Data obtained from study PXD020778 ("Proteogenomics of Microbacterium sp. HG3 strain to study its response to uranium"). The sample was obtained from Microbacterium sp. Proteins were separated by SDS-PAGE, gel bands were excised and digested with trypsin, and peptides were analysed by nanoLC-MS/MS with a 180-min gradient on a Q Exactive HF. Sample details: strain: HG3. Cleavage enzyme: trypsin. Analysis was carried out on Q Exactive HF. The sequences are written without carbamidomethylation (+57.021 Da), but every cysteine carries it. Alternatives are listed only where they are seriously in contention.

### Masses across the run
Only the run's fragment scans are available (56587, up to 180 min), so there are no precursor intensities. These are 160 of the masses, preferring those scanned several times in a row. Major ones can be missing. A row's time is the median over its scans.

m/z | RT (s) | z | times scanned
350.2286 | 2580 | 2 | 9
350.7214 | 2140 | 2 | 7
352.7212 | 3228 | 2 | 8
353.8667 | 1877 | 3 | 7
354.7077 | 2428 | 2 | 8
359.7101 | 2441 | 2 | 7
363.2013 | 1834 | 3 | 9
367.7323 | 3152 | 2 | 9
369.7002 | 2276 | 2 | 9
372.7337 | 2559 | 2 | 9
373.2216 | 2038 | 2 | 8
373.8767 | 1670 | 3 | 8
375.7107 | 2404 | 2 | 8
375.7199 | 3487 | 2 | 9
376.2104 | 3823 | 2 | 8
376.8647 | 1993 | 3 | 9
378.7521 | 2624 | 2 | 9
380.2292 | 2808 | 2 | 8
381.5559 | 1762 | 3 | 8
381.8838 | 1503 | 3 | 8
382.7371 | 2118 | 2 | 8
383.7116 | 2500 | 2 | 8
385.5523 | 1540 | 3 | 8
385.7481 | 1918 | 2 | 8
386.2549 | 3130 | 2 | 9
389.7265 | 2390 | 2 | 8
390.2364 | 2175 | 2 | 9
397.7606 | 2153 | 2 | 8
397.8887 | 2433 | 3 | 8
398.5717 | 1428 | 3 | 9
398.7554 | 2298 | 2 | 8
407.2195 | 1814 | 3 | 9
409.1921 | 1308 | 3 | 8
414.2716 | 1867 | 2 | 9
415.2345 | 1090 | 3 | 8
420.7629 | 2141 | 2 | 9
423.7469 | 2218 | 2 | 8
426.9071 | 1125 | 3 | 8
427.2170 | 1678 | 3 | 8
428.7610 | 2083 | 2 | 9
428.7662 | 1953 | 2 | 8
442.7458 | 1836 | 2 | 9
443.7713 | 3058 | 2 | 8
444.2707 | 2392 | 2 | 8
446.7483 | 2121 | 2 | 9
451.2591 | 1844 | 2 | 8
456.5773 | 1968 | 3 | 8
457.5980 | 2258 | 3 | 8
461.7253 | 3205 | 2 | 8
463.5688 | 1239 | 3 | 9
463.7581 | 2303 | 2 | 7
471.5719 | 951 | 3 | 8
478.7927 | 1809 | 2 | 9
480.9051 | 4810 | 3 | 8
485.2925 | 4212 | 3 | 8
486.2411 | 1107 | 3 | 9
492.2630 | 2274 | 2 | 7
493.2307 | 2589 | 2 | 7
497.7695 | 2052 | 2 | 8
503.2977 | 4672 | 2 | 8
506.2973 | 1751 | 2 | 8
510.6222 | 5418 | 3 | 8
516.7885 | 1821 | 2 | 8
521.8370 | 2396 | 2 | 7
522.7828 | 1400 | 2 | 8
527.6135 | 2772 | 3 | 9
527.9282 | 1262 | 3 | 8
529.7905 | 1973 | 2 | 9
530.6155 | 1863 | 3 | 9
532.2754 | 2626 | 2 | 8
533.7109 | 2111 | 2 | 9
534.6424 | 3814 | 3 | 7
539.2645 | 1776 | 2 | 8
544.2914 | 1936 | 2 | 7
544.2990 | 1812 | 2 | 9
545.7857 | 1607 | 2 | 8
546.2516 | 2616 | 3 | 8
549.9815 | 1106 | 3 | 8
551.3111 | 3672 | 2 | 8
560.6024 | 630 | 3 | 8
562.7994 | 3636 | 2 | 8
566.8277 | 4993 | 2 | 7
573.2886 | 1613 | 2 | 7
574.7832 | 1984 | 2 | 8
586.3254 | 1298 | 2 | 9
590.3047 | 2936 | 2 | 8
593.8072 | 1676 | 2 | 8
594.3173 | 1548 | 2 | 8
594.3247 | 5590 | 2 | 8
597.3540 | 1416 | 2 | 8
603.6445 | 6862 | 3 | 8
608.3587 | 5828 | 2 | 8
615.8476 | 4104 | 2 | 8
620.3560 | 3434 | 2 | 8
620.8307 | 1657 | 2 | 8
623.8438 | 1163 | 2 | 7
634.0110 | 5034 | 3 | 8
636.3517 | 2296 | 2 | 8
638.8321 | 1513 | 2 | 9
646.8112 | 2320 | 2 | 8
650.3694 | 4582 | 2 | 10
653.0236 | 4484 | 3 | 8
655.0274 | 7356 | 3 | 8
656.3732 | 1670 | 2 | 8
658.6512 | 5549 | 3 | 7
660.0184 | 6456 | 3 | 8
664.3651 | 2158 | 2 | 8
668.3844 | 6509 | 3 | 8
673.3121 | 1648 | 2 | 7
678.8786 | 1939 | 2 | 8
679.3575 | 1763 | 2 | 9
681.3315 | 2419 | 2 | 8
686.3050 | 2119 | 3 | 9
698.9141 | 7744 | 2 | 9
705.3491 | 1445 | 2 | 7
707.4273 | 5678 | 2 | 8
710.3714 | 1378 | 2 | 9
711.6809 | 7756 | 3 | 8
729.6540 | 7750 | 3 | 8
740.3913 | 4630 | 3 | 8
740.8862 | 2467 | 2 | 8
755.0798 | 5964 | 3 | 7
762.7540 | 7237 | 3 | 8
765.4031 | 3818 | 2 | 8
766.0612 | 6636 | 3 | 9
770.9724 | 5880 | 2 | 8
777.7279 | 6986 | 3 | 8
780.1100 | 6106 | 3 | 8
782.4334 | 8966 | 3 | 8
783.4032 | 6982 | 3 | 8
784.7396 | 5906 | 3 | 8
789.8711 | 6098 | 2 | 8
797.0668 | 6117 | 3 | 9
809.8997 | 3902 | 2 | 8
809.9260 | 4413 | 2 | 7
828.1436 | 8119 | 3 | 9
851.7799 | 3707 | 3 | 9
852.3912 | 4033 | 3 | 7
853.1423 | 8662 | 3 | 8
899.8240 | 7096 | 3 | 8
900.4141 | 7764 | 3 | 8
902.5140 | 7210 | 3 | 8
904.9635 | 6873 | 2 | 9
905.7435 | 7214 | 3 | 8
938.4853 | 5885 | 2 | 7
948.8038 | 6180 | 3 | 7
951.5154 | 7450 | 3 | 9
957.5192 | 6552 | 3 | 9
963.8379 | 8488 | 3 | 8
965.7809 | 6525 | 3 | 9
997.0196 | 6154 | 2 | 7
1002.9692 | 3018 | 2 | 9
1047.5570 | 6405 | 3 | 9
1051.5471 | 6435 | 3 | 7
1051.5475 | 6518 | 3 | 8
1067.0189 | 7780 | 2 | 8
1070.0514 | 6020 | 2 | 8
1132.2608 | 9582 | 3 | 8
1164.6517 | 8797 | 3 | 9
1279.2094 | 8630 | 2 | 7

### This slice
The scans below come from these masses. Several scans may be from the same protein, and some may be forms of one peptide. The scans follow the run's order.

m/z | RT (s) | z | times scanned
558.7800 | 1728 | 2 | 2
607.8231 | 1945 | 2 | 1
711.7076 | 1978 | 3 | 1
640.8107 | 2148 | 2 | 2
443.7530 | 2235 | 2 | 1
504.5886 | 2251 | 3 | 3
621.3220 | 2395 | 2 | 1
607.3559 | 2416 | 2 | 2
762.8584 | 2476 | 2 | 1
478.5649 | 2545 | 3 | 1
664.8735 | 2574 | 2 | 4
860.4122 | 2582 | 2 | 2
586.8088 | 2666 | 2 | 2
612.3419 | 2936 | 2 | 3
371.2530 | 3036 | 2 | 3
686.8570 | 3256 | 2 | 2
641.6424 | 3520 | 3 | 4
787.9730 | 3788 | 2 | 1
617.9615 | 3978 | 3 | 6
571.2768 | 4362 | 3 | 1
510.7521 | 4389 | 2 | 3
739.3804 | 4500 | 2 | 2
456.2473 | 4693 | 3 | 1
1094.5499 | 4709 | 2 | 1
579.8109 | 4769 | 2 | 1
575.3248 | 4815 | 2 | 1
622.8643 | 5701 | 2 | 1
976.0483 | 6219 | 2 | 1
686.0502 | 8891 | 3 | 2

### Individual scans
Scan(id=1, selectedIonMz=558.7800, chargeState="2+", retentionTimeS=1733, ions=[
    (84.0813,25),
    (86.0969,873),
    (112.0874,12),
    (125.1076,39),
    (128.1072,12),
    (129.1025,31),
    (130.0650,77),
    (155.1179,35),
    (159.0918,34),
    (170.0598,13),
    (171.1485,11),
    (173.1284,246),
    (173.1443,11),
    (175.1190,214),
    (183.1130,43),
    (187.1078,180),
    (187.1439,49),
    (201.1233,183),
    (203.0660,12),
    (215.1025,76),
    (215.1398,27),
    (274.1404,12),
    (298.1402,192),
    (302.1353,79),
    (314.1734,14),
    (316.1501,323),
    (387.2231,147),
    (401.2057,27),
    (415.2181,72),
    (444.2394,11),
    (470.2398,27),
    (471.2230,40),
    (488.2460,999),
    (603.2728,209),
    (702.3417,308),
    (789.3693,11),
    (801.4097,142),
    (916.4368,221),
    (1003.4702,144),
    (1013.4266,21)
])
Best hit: LSDVVDPTDR
P(correct): 99%
Peak labels: y4 488.25 | imm(L/I) 86.10 | b3 316.15 | y6 702.34 | a2 173.13 | y8 916.44 | y1 175.12 | y5 603.27 | b3-H2O 298.14 | b2 201.12 | int(DV-CO) 187.11 | a4 387.22 | y9 1003.47 | y7 801.41 | int(SDV) 302.14 | int(DV) 215.10 | b4 415.22 | b2-H2O 183.11 | y4-NH3 471.22 | y4-H2O 470.24 | y7++ 401.21 | int(DVV) 314.17 | imm(R-NH3) 112.09 | int(SD) 203.07

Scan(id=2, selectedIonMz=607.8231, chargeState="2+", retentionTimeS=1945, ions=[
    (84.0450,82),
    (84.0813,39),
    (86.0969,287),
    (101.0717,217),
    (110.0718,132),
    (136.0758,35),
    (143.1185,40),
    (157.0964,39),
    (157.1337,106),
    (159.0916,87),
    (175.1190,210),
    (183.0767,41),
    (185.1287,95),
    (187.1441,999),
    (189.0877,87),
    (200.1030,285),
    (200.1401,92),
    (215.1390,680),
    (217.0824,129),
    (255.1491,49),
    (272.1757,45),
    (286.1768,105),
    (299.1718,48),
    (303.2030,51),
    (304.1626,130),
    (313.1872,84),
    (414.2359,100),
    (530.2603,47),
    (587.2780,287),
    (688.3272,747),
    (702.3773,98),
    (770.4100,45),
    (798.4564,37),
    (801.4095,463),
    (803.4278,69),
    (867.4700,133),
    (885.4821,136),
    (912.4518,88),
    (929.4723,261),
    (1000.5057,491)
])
Best hit: TLAQITGPEER
P(correct): 99%
Peak labels: a2 187.14 | y6 688.33 | b2 215.14 | y9 1000.51 | y7 801.41 | imm(L/I) 86.10 | y5 587.28 | int(AQ) 200.10 | y8 929.47 | imm(Q) 101.07 | y1 175.12 | y2 304.16 | int(LA-CO) 157.13 | b3 286.18 | b4 414.24 | int(LA) 185.13 | y8-NH3 912.45 | int(LAQ) 313.19 | imm(E-H2O) 84.05 | y4 530.26

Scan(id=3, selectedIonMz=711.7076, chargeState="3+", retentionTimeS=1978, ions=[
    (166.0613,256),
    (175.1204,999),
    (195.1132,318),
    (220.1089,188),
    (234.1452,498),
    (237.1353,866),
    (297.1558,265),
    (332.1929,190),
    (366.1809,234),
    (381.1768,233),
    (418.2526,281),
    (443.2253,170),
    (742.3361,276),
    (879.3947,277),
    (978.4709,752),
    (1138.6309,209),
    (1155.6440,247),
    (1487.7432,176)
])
Best hit: KGEQPSDHVPVVVDLDSRR
P(correct): 90%
Peak labels: y1 175.12 | int(HV) 237.14 | b9 978.47 | y3 418.25 | b8 879.39 | b7 742.34 | b3-H2O 297.16 | y10 1155.64 | y10-NH3 1138.63 | b14 1487.74 | b4 443.23

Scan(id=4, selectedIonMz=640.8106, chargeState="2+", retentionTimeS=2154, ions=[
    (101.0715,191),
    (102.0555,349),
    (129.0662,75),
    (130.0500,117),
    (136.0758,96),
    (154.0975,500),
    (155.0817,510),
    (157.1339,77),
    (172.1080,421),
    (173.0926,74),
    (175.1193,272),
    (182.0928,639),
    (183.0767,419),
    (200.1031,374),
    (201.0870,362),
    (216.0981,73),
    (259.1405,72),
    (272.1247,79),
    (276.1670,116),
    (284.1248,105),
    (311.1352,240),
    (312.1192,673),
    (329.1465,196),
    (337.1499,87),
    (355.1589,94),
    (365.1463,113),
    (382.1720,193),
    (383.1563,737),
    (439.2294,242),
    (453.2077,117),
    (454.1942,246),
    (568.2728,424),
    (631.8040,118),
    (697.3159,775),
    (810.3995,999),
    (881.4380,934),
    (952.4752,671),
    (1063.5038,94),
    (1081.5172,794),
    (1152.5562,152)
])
Best hit: QAEAALEEYTR
P(correct): 99%
Peak labels: y6 810.40 | y7 881.44 | y9 1081.52 | y5 697.32 | b4-NH3 383.16 | b3-NH3 312.12 | y8 952.48 | b2-H2O 182.09 | y4 568.27 | a2 172.11 | b2-NH3 183.08 | b2 200.10 | int(AE) 201.09 | imm(E) 102.06 | y1 175.12 | b5-NH3 454.19 | y3 439.23 | b3-H2O 311.14 | b3 329.15 | b4-H2O 382.17 | a1 101.07 | y10 1152.56 | precursor-H2O++ 631.80 | b5-H2O 453.21 | y2 276.17 | imm(Y) 136.08 | y9-H2O 1063.50 | int(AEA) 272.12 | int(AE-CO) 173.09 | y2-NH3 259.14

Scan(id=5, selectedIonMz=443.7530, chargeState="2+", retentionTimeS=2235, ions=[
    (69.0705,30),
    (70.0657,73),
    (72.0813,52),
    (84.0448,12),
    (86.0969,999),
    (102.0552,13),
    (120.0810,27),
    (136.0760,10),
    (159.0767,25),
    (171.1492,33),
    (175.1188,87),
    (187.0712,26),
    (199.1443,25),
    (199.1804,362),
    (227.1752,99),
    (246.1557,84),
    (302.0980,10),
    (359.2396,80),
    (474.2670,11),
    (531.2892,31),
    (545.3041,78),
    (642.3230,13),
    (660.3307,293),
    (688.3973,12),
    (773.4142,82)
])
Best hit: ILDADLAR
P(correct): 98%
Peak labels: imm(L/I) 86.10 | a2 199.18 | y6 660.33 | b2 227.18 | y1 175.12 | y2 246.16 | y7 773.41 | y3 359.24 | y5 545.30 | int(DA) 187.07 | int(DA-CO) 159.08 | y6-H2O 642.32 | y4 474.27 | int(DAD) 302.10

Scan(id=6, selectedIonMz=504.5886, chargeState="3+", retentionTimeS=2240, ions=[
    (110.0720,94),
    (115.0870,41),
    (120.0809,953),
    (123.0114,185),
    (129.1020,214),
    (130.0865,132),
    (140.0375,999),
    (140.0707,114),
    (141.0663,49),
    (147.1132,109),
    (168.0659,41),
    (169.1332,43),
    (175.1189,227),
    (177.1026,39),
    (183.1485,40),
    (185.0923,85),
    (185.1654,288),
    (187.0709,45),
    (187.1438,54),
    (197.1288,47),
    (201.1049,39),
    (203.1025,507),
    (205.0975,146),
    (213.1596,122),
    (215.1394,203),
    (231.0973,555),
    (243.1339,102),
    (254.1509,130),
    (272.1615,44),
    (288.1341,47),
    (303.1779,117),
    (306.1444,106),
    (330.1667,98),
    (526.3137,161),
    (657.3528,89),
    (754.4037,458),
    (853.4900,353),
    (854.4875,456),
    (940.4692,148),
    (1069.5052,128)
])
Best hit: TEVIEGEPMTLHR
P(correct): 99%
Peak labels: b2 231.10 | a2 203.10 | y6 754.40 | y1 175.12 | y4 526.31 | y8 940.47 | y9 1069.51 | b3 330.17 | imm(H) 110.07 | y5 657.35

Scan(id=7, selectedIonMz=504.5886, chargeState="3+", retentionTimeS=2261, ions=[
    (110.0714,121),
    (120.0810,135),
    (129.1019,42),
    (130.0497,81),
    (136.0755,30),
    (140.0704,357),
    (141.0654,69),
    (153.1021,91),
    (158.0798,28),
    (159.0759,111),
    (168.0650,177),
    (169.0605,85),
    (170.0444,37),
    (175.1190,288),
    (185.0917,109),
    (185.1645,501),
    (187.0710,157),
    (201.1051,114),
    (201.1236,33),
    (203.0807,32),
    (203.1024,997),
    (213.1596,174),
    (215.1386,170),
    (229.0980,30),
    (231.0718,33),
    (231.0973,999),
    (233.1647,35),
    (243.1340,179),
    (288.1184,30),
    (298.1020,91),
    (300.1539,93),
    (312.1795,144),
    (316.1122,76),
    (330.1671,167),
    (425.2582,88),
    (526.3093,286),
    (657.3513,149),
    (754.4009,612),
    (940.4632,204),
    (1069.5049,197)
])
The same precursor as scan 6 and at about the same time. The peaks in common include that scan's b2, b3, y1, y4, y5, y6, y8 and y9.
Best hit: TEVIEGEPMTLHR
P(correct): 99%
Peak labels: b2 231.10 | a2 203.10 | y6 754.40 | int(VI-CO) 185.16 | y1 175.12 | y4 526.31 | y8 940.46 | y9 1069.50 | int(IE) 243.13 | int(VI) 213.16 | int(TL) 215.14 | b3 330.17 | int(EG) 187.07 | y5 657.35 | y2 312.18 | imm(H) 110.07 | int(PM-CO) 201.11 | int(EG-CO) 159.08 | int(IEG) 300.15 | int(EGE-H2O) 298.10 | y3 425.26 | int(EG-H2O) 169.06 | int(EGE) 316.11 | int(PM) 229.10

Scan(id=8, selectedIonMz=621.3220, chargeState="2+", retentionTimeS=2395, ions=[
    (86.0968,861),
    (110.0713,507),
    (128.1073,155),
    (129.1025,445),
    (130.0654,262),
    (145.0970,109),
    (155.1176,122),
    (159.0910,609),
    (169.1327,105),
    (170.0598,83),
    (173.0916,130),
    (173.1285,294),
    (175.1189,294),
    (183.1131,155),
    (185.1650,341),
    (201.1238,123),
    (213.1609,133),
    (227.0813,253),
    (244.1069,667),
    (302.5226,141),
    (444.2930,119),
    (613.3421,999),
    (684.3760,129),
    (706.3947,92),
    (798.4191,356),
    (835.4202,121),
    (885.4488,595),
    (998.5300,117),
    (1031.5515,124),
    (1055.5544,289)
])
Best hit: WGLSNAPAAAQR
P(correct): 99%
Peak labels: y6 613.34 | imm(L/I) 86.10 | b2 244.11 | imm(W) 159.09 | y9 885.45 | y8 798.42 | int(LS-CO) 173.13 | y1 175.12 | y11 1055.55 | int(LS-H2O) 183.11 | y7 684.38 | int(LS) 201.12 | y10 998.53

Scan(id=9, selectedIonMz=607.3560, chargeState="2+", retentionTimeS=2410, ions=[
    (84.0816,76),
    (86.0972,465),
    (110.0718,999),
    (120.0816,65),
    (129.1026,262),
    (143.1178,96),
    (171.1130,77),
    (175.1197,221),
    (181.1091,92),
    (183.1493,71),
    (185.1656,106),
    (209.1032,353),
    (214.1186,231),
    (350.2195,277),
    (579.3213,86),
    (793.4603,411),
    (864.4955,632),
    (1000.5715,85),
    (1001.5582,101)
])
Best hit: VLHATILQYR
P(correct): 99%
Peak labels: imm(H) 110.07 | y7 864.50 | imm(L/I) 86.10 | y6 793.46 | int(HA) 209.10 | b3 350.22 | y1 175.12 | a2 185.17 | y8 1001.56 | int(HA-CO) 181.11 | y4 579.32

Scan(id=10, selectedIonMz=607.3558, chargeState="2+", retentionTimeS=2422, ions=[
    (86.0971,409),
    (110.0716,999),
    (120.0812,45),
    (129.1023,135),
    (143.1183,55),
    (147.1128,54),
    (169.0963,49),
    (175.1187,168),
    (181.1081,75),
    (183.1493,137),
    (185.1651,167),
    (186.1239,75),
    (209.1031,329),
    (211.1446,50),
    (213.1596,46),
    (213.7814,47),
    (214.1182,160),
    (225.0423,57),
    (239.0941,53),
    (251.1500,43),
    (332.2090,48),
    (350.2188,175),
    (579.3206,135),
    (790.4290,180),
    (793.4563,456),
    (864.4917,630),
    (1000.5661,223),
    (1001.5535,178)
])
Same precursor as scan 9 and at about the same time. Recurring here: that scan's b3, y1, y4, y6, y7 and y8.
Best hit: VLHATILQYR
P(correct): 99%
Peak labels: imm(H) 110.07 | y7 864.49 | y6 793.46 | imm(L/I) 86.10 | int(HA) 209.10 | y8 1001.55 | b3 350.22 | y1 175.12 | a2 185.17 | y4 579.32 | int(HA-CO) 181.11 | b3-H2O 332.21 | b2 213.16 | int(LH) 251.15

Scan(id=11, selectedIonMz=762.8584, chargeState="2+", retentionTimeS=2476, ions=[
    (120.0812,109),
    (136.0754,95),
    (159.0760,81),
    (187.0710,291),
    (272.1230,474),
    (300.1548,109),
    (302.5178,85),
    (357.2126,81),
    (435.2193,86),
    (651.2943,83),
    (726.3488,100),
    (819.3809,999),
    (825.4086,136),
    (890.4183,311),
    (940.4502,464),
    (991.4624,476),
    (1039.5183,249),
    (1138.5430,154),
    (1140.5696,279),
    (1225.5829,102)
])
Best hit: GELSFTAPASESGSGK
P(correct): 90%
Peak labels: y9 819.38 | y11 991.46 | y10 890.42 | b2 187.07 | y12 1138.54 | b3 300.15 | imm(F) 120.08 | y13 1225.58 | y5 435.22 | y7 651.29 | a2 159.08

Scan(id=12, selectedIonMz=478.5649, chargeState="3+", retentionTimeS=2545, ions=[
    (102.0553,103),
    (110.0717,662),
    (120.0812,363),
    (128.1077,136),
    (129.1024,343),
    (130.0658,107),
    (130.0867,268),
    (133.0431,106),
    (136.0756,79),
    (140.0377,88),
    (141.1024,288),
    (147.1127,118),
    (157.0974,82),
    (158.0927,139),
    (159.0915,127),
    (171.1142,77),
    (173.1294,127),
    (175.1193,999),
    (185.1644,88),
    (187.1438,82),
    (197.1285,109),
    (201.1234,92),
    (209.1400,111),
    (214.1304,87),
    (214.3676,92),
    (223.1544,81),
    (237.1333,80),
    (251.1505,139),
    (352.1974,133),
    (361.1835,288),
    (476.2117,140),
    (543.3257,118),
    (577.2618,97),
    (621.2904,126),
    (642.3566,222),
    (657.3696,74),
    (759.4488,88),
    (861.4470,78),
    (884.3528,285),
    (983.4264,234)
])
Best hit: VTLHVFCTDADR
P(correct): 99%
Peak labels: y1 175.12 | imm(H) 110.07 | imm(F) 120.08 | y3 361.18 | y7 884.35 | y8 983.43 | y4 476.21 | int(LH) 251.15 | y1-NH3 158.09 | int(TLH) 352.20 | a2 173.13 | b11-H2O++ 621.29 | int(HV-CO) 209.14 | imm(C(cam)) 133.04 | y5 577.26 | b2 201.12 | int(LH-CO) 223.15 | int(HV) 237.13

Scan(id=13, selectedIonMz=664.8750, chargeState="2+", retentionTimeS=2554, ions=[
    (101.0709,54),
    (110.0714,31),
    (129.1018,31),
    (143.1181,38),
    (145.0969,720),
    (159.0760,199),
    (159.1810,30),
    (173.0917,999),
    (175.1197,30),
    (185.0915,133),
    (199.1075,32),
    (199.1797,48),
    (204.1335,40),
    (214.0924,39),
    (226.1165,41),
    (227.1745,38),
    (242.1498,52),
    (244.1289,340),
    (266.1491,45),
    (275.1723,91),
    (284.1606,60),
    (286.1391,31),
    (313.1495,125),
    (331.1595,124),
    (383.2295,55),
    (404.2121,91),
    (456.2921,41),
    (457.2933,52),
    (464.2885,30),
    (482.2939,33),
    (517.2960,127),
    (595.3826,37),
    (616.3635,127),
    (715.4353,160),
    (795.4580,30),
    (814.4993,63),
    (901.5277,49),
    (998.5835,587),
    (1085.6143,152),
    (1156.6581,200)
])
Best hit: TAASPSVVVIEAGK
P(correct): 99%
Peak labels: b2 173.09 | a2 145.10 | y10 998.58 | b3 244.13 | y12 1156.66 | int(AS) 159.08 | y7 715.44 | y11 1085.61 | int(SP) 185.09 | y5 517.30 | y6 616.36 | b4-H2O 313.15 | b4 331.16 | y3 275.17 | y4 404.21 | y8 814.50 | int(PSV) 284.16 | int(PSVV) 383.23 | y9 901.53 | int(PSV-H2O) 266.15 | b3-H2O 226.12 | y2 204.13 | int(PSVVVI) 595.38 | int(PSVVV) 482.29 | y1-H2O 129.10

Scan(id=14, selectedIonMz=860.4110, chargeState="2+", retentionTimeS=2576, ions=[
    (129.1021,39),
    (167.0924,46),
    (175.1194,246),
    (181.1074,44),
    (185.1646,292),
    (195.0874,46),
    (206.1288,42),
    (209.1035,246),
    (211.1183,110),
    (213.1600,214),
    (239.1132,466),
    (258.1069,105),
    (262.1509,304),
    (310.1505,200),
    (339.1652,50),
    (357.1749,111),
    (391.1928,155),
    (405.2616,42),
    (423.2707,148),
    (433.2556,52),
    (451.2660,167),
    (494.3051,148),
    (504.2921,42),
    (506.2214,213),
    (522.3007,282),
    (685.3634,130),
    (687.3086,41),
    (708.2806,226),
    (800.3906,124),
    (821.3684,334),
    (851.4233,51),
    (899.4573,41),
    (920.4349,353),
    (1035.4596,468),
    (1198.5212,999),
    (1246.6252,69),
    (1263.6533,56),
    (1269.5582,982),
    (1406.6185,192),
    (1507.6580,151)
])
Best hit: LVTHAYDVLSDDESR
P(correct): 99%
Peak labels: y10 1198.52 | y11 1269.56 | y9 1035.46 | int(TH) 239.11 | y8 920.43 | y7 821.37 | y2 262.15 | a2 185.16 | b5 522.30 | y1 175.12 | int(HA) 209.10 | y6 708.28 | b2 213.16 | y4 506.22 | int(THA) 310.15 | y12 1406.62 | b4 451.27 | y3 391.19 | y13 1507.66 | a4 423.27 | a5 494.31 | b6 685.36 | b7 800.39 | int(TH-CO) 211.12 | b4-H2O 433.26 | int(HA-CO) 181.11 | b5-H2O 504.29 | b8 899.46

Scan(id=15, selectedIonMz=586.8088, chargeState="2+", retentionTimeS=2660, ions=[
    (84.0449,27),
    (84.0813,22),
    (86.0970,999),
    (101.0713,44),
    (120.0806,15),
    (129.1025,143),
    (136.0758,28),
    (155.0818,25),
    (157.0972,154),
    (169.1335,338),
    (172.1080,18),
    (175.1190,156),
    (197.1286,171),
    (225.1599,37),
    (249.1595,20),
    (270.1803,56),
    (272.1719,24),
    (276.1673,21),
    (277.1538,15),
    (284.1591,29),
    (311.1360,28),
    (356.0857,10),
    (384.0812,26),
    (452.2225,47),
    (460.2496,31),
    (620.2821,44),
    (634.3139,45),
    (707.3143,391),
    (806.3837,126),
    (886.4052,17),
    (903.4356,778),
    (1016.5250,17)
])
Best hit: GVIPVSCGIDR
P(correct): 99%
Peak labels: imm(L/I) 86.10 | y8 903.44 | y6 707.31 | int(PV-CO) 169.13 | int(PV) 197.13 | y1 175.12 | b2 157.10 | a2 129.10 | y7 806.38 | b3 270.18 | y8++ 452.22 | y5 620.28 | y4 460.25 | int(PVS) 284.16 | y9 1016.53 | y8-NH3 886.41

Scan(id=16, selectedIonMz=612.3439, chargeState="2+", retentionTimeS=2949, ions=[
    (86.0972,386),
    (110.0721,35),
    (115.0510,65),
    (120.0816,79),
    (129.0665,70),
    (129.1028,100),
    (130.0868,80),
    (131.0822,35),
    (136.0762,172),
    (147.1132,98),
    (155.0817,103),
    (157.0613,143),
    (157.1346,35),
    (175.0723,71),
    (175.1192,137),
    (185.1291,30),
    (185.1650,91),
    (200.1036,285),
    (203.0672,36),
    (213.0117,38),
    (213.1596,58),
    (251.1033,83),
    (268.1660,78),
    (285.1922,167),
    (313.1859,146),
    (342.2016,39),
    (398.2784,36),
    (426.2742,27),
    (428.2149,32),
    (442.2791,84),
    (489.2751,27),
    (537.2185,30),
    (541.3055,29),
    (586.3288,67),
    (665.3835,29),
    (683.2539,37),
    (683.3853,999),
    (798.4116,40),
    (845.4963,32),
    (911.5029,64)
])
Best hit: AGALLDPPGVTGR
P(correct): 99%
Peak labels: y7 683.39 | imm(L/I) 86.10 | b3 200.10 | a4 285.19 | b4 313.19 | y1 175.12 | int(PG) 155.08 | b2 129.07 | y6 586.33 | y9 911.50 | y8 798.41 | y7++ 342.20 | a5 398.28 | int(AL-CO) 157.13 | int(AL) 185.13 | b6 541.31 | y7-H2O 665.38 | y5 489.28 | b5 426.27

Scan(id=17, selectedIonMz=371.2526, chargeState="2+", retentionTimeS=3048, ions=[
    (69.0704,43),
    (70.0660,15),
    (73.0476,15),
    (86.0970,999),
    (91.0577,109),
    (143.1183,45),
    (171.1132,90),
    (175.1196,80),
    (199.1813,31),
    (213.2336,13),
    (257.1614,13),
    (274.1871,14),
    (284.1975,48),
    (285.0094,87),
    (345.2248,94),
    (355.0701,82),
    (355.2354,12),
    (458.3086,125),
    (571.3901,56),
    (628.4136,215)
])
Best hit: IGLLAVR
P(correct): 98%
Peak labels: imm(L/I) 86.10 | y6 628.41 | y4 458.31 | y3 345.22 | b2 171.11 | y1 175.12 | y5 571.39 | b3 284.20 | a2 143.12 | y2 274.19 | y2-NH3 257.16 | int(GLLA) 355.24

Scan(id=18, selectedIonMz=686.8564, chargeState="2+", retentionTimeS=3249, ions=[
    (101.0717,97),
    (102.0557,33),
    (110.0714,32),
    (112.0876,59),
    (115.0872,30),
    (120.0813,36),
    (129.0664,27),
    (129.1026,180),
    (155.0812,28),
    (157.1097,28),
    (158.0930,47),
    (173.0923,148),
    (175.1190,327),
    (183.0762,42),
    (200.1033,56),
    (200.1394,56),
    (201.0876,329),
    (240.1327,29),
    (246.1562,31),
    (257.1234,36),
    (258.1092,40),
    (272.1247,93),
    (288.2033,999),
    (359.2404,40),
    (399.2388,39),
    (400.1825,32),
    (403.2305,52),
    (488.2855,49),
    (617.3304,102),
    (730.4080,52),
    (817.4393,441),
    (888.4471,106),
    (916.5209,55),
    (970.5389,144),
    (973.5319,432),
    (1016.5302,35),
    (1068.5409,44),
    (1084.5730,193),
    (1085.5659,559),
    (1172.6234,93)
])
Best hit: AEAQGVSLEEALR
P(correct): 99%
Peak labels: y2 288.20 | y7 817.44 | y9 973.53 | b2 201.09 | y1 175.12 | y10-NH3 1084.57 | a2 173.09 | y5 617.33 | imm(Q) 101.07 | b3 272.12 | y11 1172.62 | imm(R-NH3) 112.09 | int(AQ) 200.10 | y8 916.52 | y6 730.41 | y4 488.29 | y1-NH3 158.09 | b2-H2O 183.08 | y3 359.24 | int(AQG) 257.12 | imm(E) 102.06 | b4 400.18 | y1-H2O 157.11

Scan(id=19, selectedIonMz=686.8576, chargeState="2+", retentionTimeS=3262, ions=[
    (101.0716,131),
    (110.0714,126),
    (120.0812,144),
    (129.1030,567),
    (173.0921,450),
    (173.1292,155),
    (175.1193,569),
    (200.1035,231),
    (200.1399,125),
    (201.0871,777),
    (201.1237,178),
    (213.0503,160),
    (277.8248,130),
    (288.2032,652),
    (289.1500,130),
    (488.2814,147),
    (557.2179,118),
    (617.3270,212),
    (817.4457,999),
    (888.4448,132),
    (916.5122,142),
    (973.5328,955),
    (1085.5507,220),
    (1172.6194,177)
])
Same precursor as scan 18 and at about the same time. Shared peaks include that scan's y1, y2, y4, y5, y7, y8, y9 and y11.
Best hit: AEAQGVSLEEALR
P(correct): 99%
Peak labels: y7 817.45 | y9 973.53 | b2 201.09 | y2 288.20 | y1 175.12 | a2 173.09 | int(AQ) 200.10 | y5 617.33 | int(SL) 201.12 | y11 1172.62 | int(SL-CO) 173.13 | y4 488.28 | y8 916.51 | imm(Q) 101.07

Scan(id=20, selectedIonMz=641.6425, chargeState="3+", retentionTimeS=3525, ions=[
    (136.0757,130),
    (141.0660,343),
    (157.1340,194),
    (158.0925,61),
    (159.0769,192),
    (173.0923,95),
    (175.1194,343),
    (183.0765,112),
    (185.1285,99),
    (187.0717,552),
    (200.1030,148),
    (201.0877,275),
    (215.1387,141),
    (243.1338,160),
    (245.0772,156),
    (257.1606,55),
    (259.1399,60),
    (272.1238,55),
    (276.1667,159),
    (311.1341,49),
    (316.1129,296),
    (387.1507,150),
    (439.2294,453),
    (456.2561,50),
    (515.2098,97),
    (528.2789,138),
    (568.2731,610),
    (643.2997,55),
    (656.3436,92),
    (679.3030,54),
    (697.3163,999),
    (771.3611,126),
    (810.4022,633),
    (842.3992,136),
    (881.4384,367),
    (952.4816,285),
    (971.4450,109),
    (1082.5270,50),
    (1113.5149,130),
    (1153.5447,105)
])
Relative to scan 4, the neutral mass is about 642.30 Da heavier. Shared peaks include scan 4's y1, y2, y3, y4, y5, y6, y7 and y8. Moved by the same mass: scan 4's b2 to 842.40 (b8 here), b3 to 971.45 (b9 here).
Best hit: ADEAQKQAEAALEEYTR
P(correct): 99%
Peak labels: y5 697.32 | y6 810.40 | y4 568.27 | b2 187.07 | y3 439.23 | y7 881.44 | y1 175.12 | b3 316.11 | y8 952.48 | int(EA) 201.09 | int(AL-CO) 157.13 | a2 159.08 | int(LE) 243.13 | y2 276.17 | int(DE) 245.08 | b4 387.15 | int(AQ) 200.10 | int(LE-CO) 215.14 | b8 842.40 | imm(Y) 136.08 | b11 1113.51 | b7 771.36 | int(EA-H2O) 183.08 | b9 971.45 | int(AL) 185.13 | b5 515.21 | int(EA-CO) 173.09 | y1-NH3 158.09 | y2-NH3 259.14 | b6 643.30 | int(QK) 257.16 | int(AEA) 272.12 | y5-H2O 679.30 | int(AQKQ) 456.26

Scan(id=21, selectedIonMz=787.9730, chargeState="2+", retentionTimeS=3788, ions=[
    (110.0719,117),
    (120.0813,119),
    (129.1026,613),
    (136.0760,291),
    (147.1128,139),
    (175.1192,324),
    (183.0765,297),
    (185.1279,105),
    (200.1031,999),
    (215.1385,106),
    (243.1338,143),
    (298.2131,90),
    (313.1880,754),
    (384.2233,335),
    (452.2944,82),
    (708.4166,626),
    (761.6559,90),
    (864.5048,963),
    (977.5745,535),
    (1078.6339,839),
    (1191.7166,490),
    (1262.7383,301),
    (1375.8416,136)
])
Best hit: AQLALTLGVPVHTVR
P(correct): 99%
Peak labels: b2 200.10 | y8 864.50 | y10 1078.63 | b3 313.19 | y6 708.42 | y9 977.57 | y11 1191.72 | b4 384.22 | y1 175.12 | b2-NH3 183.08 | y13 1375.84 | imm(H) 110.07 | int(LT) 215.14 | int(LA) 185.13 | int(LAL) 298.21

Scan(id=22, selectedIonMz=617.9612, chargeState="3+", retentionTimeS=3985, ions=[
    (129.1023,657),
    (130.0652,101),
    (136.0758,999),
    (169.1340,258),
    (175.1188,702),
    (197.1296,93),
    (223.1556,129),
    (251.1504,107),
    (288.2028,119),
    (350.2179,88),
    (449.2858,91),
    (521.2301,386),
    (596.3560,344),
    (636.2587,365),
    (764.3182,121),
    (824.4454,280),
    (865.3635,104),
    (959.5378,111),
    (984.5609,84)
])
Best hit: unassigned

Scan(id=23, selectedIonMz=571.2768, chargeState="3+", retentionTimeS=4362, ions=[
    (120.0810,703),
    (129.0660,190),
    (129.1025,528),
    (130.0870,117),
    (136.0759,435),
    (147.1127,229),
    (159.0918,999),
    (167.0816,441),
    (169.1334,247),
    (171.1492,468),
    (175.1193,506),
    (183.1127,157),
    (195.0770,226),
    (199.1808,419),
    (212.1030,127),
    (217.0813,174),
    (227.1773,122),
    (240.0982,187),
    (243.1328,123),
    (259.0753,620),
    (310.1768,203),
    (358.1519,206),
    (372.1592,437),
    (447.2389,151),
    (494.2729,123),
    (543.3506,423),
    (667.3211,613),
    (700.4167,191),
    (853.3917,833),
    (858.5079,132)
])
Best hit: EM(+15.99)LLEQVWGYHYK
P(correct): 90%
Peak labels: imm(W) 159.09 | y6 853.39 | b2-H2O 259.08 | y5 667.32 | y1-H2O 129.10 | b3-H2O 372.16 | imm(Y) 136.08 | int(LL-CO) 199.18 | y1 147.11 | int(GYH) 358.15 | y2 310.18 | y3 447.24 | int(LE) 243.13 | int(LL) 227.18 | y1-NH3 130.09

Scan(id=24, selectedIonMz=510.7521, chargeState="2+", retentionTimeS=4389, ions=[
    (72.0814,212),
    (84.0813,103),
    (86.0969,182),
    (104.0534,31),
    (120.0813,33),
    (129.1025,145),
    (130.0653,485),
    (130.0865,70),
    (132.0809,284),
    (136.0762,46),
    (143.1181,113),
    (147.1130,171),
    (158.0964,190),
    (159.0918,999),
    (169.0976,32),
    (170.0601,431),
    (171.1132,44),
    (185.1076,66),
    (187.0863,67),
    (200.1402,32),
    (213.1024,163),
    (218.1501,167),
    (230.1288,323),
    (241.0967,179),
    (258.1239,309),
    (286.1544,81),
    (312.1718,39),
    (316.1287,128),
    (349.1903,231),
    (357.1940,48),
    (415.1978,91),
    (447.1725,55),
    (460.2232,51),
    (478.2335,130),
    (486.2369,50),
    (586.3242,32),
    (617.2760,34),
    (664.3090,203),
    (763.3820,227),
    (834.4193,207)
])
Best hit: WAVWEMAK
P(correct): 99%
Peak labels: imm(W) 159.09 | a2 230.13 | b2 258.12 | y3 349.19 | y6 763.38 | imm(V) 72.08 | y7 834.42 | y5 664.31 | y1 147.11 | y2 218.15 | y1-H2O 129.10 | y4 478.23 | int(WE) 316.13 | int(AV-CO) 143.12 | imm(K-NH3) 84.08 | int(VWE) 415.20 | int(VW) 286.15 | y1-NH3 130.09 | int(WEM) 447.17 | y4-H2O 460.22 | int(AVWE) 486.24 | b3 357.19 | int(AV) 171.11 | y2-H2O 200.14 | imm(M) 104.05

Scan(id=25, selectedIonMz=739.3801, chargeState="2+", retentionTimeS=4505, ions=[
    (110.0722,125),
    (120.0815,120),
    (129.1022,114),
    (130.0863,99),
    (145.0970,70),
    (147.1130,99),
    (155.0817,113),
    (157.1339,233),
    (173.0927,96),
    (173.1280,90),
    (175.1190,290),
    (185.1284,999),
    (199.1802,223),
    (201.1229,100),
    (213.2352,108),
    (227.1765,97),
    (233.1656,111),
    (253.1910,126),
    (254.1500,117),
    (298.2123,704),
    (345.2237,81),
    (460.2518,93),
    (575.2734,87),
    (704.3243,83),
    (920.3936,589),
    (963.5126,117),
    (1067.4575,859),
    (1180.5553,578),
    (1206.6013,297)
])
Best hit: IAILFSEEDDVAR
P(correct): 99%
Peak labels: b2 185.13 | y9 1067.46 | b3 298.21 | y8 920.39 | y10 1180.56 | y1 175.12 | a2 157.13 | int(IL-CO) 199.18 | imm(F) 120.08 | int(IL) 227.18 | y4 460.25 | y5 575.27 | y6 704.32 | y3 345.22

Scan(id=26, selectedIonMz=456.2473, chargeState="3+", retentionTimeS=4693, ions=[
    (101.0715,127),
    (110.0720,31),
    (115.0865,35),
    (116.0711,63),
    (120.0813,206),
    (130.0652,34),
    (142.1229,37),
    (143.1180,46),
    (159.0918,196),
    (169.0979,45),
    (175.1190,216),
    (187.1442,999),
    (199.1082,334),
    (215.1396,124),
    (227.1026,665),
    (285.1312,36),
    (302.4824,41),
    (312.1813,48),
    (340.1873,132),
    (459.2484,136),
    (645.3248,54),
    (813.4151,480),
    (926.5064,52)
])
Best hit: TLPELPAWFHR
P(correct): 99%
Peak labels: a2 187.14 | int(PE) 227.10 | y6 813.42 | int(PE-CO) 199.11 | y1 175.12 | imm(F) 120.08 | imm(W) 159.09 | y3 459.25 | int(LPE) 340.19 | b2 215.14 | y4 645.32 | y7 926.51 | y2 312.18 | int(PA) 169.10 | imm(H) 110.07

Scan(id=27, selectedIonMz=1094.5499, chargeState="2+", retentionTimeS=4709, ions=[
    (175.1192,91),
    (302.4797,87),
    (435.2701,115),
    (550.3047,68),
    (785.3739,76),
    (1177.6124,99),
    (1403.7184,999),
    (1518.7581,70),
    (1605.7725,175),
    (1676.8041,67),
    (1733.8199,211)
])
Best hit: GVIGGAGASDPEAAEKVEDLFR
P(correct): 90%
Peak labels: y12 1403.72 | y16 1733.82 | y14 1605.77 | y3 435.27 | y10 1177.61 | y1 175.12 | b10 785.37 | y13 1518.76 | y4 550.30 | y15 1676.80

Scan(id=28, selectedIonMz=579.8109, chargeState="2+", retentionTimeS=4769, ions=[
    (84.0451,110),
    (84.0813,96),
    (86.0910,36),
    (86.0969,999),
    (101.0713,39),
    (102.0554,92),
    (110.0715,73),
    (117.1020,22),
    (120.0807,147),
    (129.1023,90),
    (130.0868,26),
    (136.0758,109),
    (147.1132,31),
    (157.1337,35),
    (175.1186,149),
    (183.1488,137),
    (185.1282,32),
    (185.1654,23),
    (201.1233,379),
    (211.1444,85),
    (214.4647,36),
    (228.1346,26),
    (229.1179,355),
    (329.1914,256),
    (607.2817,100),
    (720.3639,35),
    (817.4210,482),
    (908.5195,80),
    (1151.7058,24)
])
Best hit: DLLPLYDGPR
P(correct): 99%
Peak labels: imm(L/I) 86.10 | y7 817.42 | a2 201.12 | b2 229.12 | y3 329.19 | y1 175.12 | int(LP-CO) 183.15 | imm(Y) 136.08 | y5 607.28 | int(LP) 211.14 | y6 720.36

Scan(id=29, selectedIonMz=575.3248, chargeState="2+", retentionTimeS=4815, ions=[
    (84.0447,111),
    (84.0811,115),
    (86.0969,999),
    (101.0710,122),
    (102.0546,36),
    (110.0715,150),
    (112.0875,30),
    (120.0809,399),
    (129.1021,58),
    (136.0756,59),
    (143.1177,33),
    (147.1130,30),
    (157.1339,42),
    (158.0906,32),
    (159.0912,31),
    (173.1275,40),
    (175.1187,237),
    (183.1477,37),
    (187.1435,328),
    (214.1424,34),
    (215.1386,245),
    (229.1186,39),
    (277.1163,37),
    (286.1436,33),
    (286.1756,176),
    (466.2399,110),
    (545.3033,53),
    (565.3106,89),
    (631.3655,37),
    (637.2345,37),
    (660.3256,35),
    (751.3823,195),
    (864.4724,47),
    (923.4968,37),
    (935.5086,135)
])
Best hit: TLALWVAYGR
P(correct): 99%
Peak labels: imm(L/I) 86.10 | a2 187.14 | b2 215.14 | y1 175.12 | y6 751.38 | b3 286.18 | y8 935.51 | y4 466.24 | y5 565.31 | imm(Y) 136.08 | y7 864.47 | y1-NH3 158.09 | imm(W) 159.09 | imm(R-NH3) 112.09

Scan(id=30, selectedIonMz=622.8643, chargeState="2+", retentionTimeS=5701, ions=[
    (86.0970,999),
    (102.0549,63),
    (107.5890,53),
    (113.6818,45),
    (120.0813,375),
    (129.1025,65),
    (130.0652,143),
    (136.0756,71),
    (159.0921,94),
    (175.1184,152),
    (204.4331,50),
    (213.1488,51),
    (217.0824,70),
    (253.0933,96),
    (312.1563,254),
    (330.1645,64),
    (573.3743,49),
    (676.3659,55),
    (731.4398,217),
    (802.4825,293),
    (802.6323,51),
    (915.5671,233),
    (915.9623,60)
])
Best hit: DTILASALSVVR
P(correct): 99%
Peak labels: imm(L/I) 86.10 | y8 802.48 | b3-H2O 312.16 | y9 915.57 | y7 731.44 | y1 175.12 | b2 217.08 | b3 330.16 | y5 573.37

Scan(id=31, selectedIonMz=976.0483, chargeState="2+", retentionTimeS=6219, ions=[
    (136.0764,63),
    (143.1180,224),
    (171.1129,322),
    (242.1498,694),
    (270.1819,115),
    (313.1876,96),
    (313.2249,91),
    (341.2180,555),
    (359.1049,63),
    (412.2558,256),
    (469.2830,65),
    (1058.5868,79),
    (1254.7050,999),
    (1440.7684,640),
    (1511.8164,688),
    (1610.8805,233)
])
Best hit: VAAVVAGEPVNLIETLAER
P(correct): 90%
Peak labels: y11 1254.71 | b3 242.15 | y14 1511.82 | y13 1440.77 | b4 341.22 | b2 171.11 | y15 1610.88 | a2 143.12 | int(AVV) 270.18 | a4 313.22 | y9 1058.59

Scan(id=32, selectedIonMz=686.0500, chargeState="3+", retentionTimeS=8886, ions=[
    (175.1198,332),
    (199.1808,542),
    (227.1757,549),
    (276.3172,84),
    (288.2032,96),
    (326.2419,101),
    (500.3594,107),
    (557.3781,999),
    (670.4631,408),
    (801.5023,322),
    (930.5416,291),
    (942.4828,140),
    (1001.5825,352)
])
Best hit: ILVVDDDTALAEMIGIVLR
P(correct): 99%
Peak labels: y5 557.38 | b2 227.18 | a2 199.18 | y6 670.46 | y9 1001.58 | y1 175.12 | y7 801.50 | y8 930.54 | b9 942.48 | y4 500.36 | b3 326.24 | y2 288.20

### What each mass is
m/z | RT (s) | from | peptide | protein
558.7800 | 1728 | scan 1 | LSDVVDPTDR | Ketoacyl-ACP synthase III (A0ACD4BAV6)
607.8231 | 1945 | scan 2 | TLAQITGPEER | murF
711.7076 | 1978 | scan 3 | KGEQPSDHVPVVVDLDSRR | -
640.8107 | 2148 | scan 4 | QAEAALEEYTR | F0F1 ATP synthase subunit B (A0ACD4B1V9)
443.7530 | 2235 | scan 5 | ILDADLAR | -
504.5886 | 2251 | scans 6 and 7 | TEVIEGEPMTLHR | D-inositol 3-phosphate glycosyltransferase (A0AAD3X2S0)
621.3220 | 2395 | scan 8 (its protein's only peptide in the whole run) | WGLSNAPAAAQR | FAD-dependent oxidoreductase (A0A4Y4B4L3) (rests on one peptide)
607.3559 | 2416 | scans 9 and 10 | VLHATILQYR | Uncharacterized protein (A0ACD4B8X1)
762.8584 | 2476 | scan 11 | GELSFTAPASESGSGK | -
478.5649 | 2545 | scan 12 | VTLHVFCTDADR | -
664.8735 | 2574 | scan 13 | TAASPSVVVIEAGK | -
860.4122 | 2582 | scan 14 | LVTHAYDVLSDDESR | -
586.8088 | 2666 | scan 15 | GVIPVSCGIDR | D-inositol 3-phosphate glycosyltransferase (A0AAD3X2S0)
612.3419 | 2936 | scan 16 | AGALLDPPGVTGR | -
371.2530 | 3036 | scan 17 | IGLLAVR | murF
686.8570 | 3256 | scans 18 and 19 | AEAQGVSLEEALR | -
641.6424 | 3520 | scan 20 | ADEAQKQAEAALEEYTR | F0F1 ATP synthase subunit B (A0ACD4B1V9)
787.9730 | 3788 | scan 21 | AQLALTLGVPVHTVR | -
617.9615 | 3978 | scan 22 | no label | -
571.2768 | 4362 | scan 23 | EM(+15.99)LLEQVWGYHYK | mtrA
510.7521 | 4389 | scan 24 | WAVWEMAK | Ketoacyl-ACP synthase III (A0ACD4BAV6)
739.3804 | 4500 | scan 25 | IAILFSEEDDVAR | PTS sugar transporter subunit IIA (A0ACD4B9W2)
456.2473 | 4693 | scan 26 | TLPELPAWFHR | Glutamate--cysteine ligase (A0ACD4B1Q8)
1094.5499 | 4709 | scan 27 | GVIGGAGASDPEAAEKVEDLFR | -
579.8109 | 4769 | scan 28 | DLLPLYDGPR | -
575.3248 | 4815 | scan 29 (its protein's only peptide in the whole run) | TLALWVAYGR | Methyltransferase (A0ACD4B4C9) (rests on one peptide)
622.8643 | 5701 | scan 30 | DTILASALSVVR | PTS sugar transporter subunit IIA (A0ACD4B9W2)
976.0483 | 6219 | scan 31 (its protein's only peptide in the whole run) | VAAVVAGEPVNLIETLAER | folB (rests on one peptide)
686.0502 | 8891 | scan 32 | ILVVDDDTALAEMIGIVLR | mtrA

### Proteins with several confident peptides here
- Scans 1 and 24: 2 peptides of Ketoacyl-ACP synthase III (NMQ05_08235, A0ACD4BAV6, Microbacterium maritypicum). These scans cover residues 153-162 and 229-236 of its 333 residues.
- Scans 2 and 17: 2 peptides of UDP-N-acetylmuramoyl-tripeptide--D-alanyl-D-alanine ligase (murF, A0A4Y4B7I4, Microbacterium maritypicum). These scans cover residues 357-367 and 389-395 of its 470 residues.
- Scans 4 and 20: 2 peptides of F0F1 ATP synthase subunit B (NMQ05_10740, A0ACD4B1V9, Microbacterium maritypicum). These scans cover residues 66-82 of its 184 residues.
- Scans 6, 7 and 15: 2 peptides of D-inositol 3-phosphate glycosyltransferase (F6W70_00955, A0AAD3X2S0, Microbacterium maritypicum). These scans cover residues 75-87 and 208-218 of its 410 residues.
- Scans 23 and 32: 2 peptides of DNA-binding response regulator MtrA (mtrA, A0A4Y4B8L0, Microbacterium maritypicum). These scans cover residues 5-23 and 173-185 of its 226 residues.
- Scans 25 and 30: 2 peptides of PTS sugar transporter subunit IIA (NMQ05_06300, A0ACD4B9W2, Microbacterium maritypicum). These scans cover residues 69-80 and 112-124 of its 144 residues.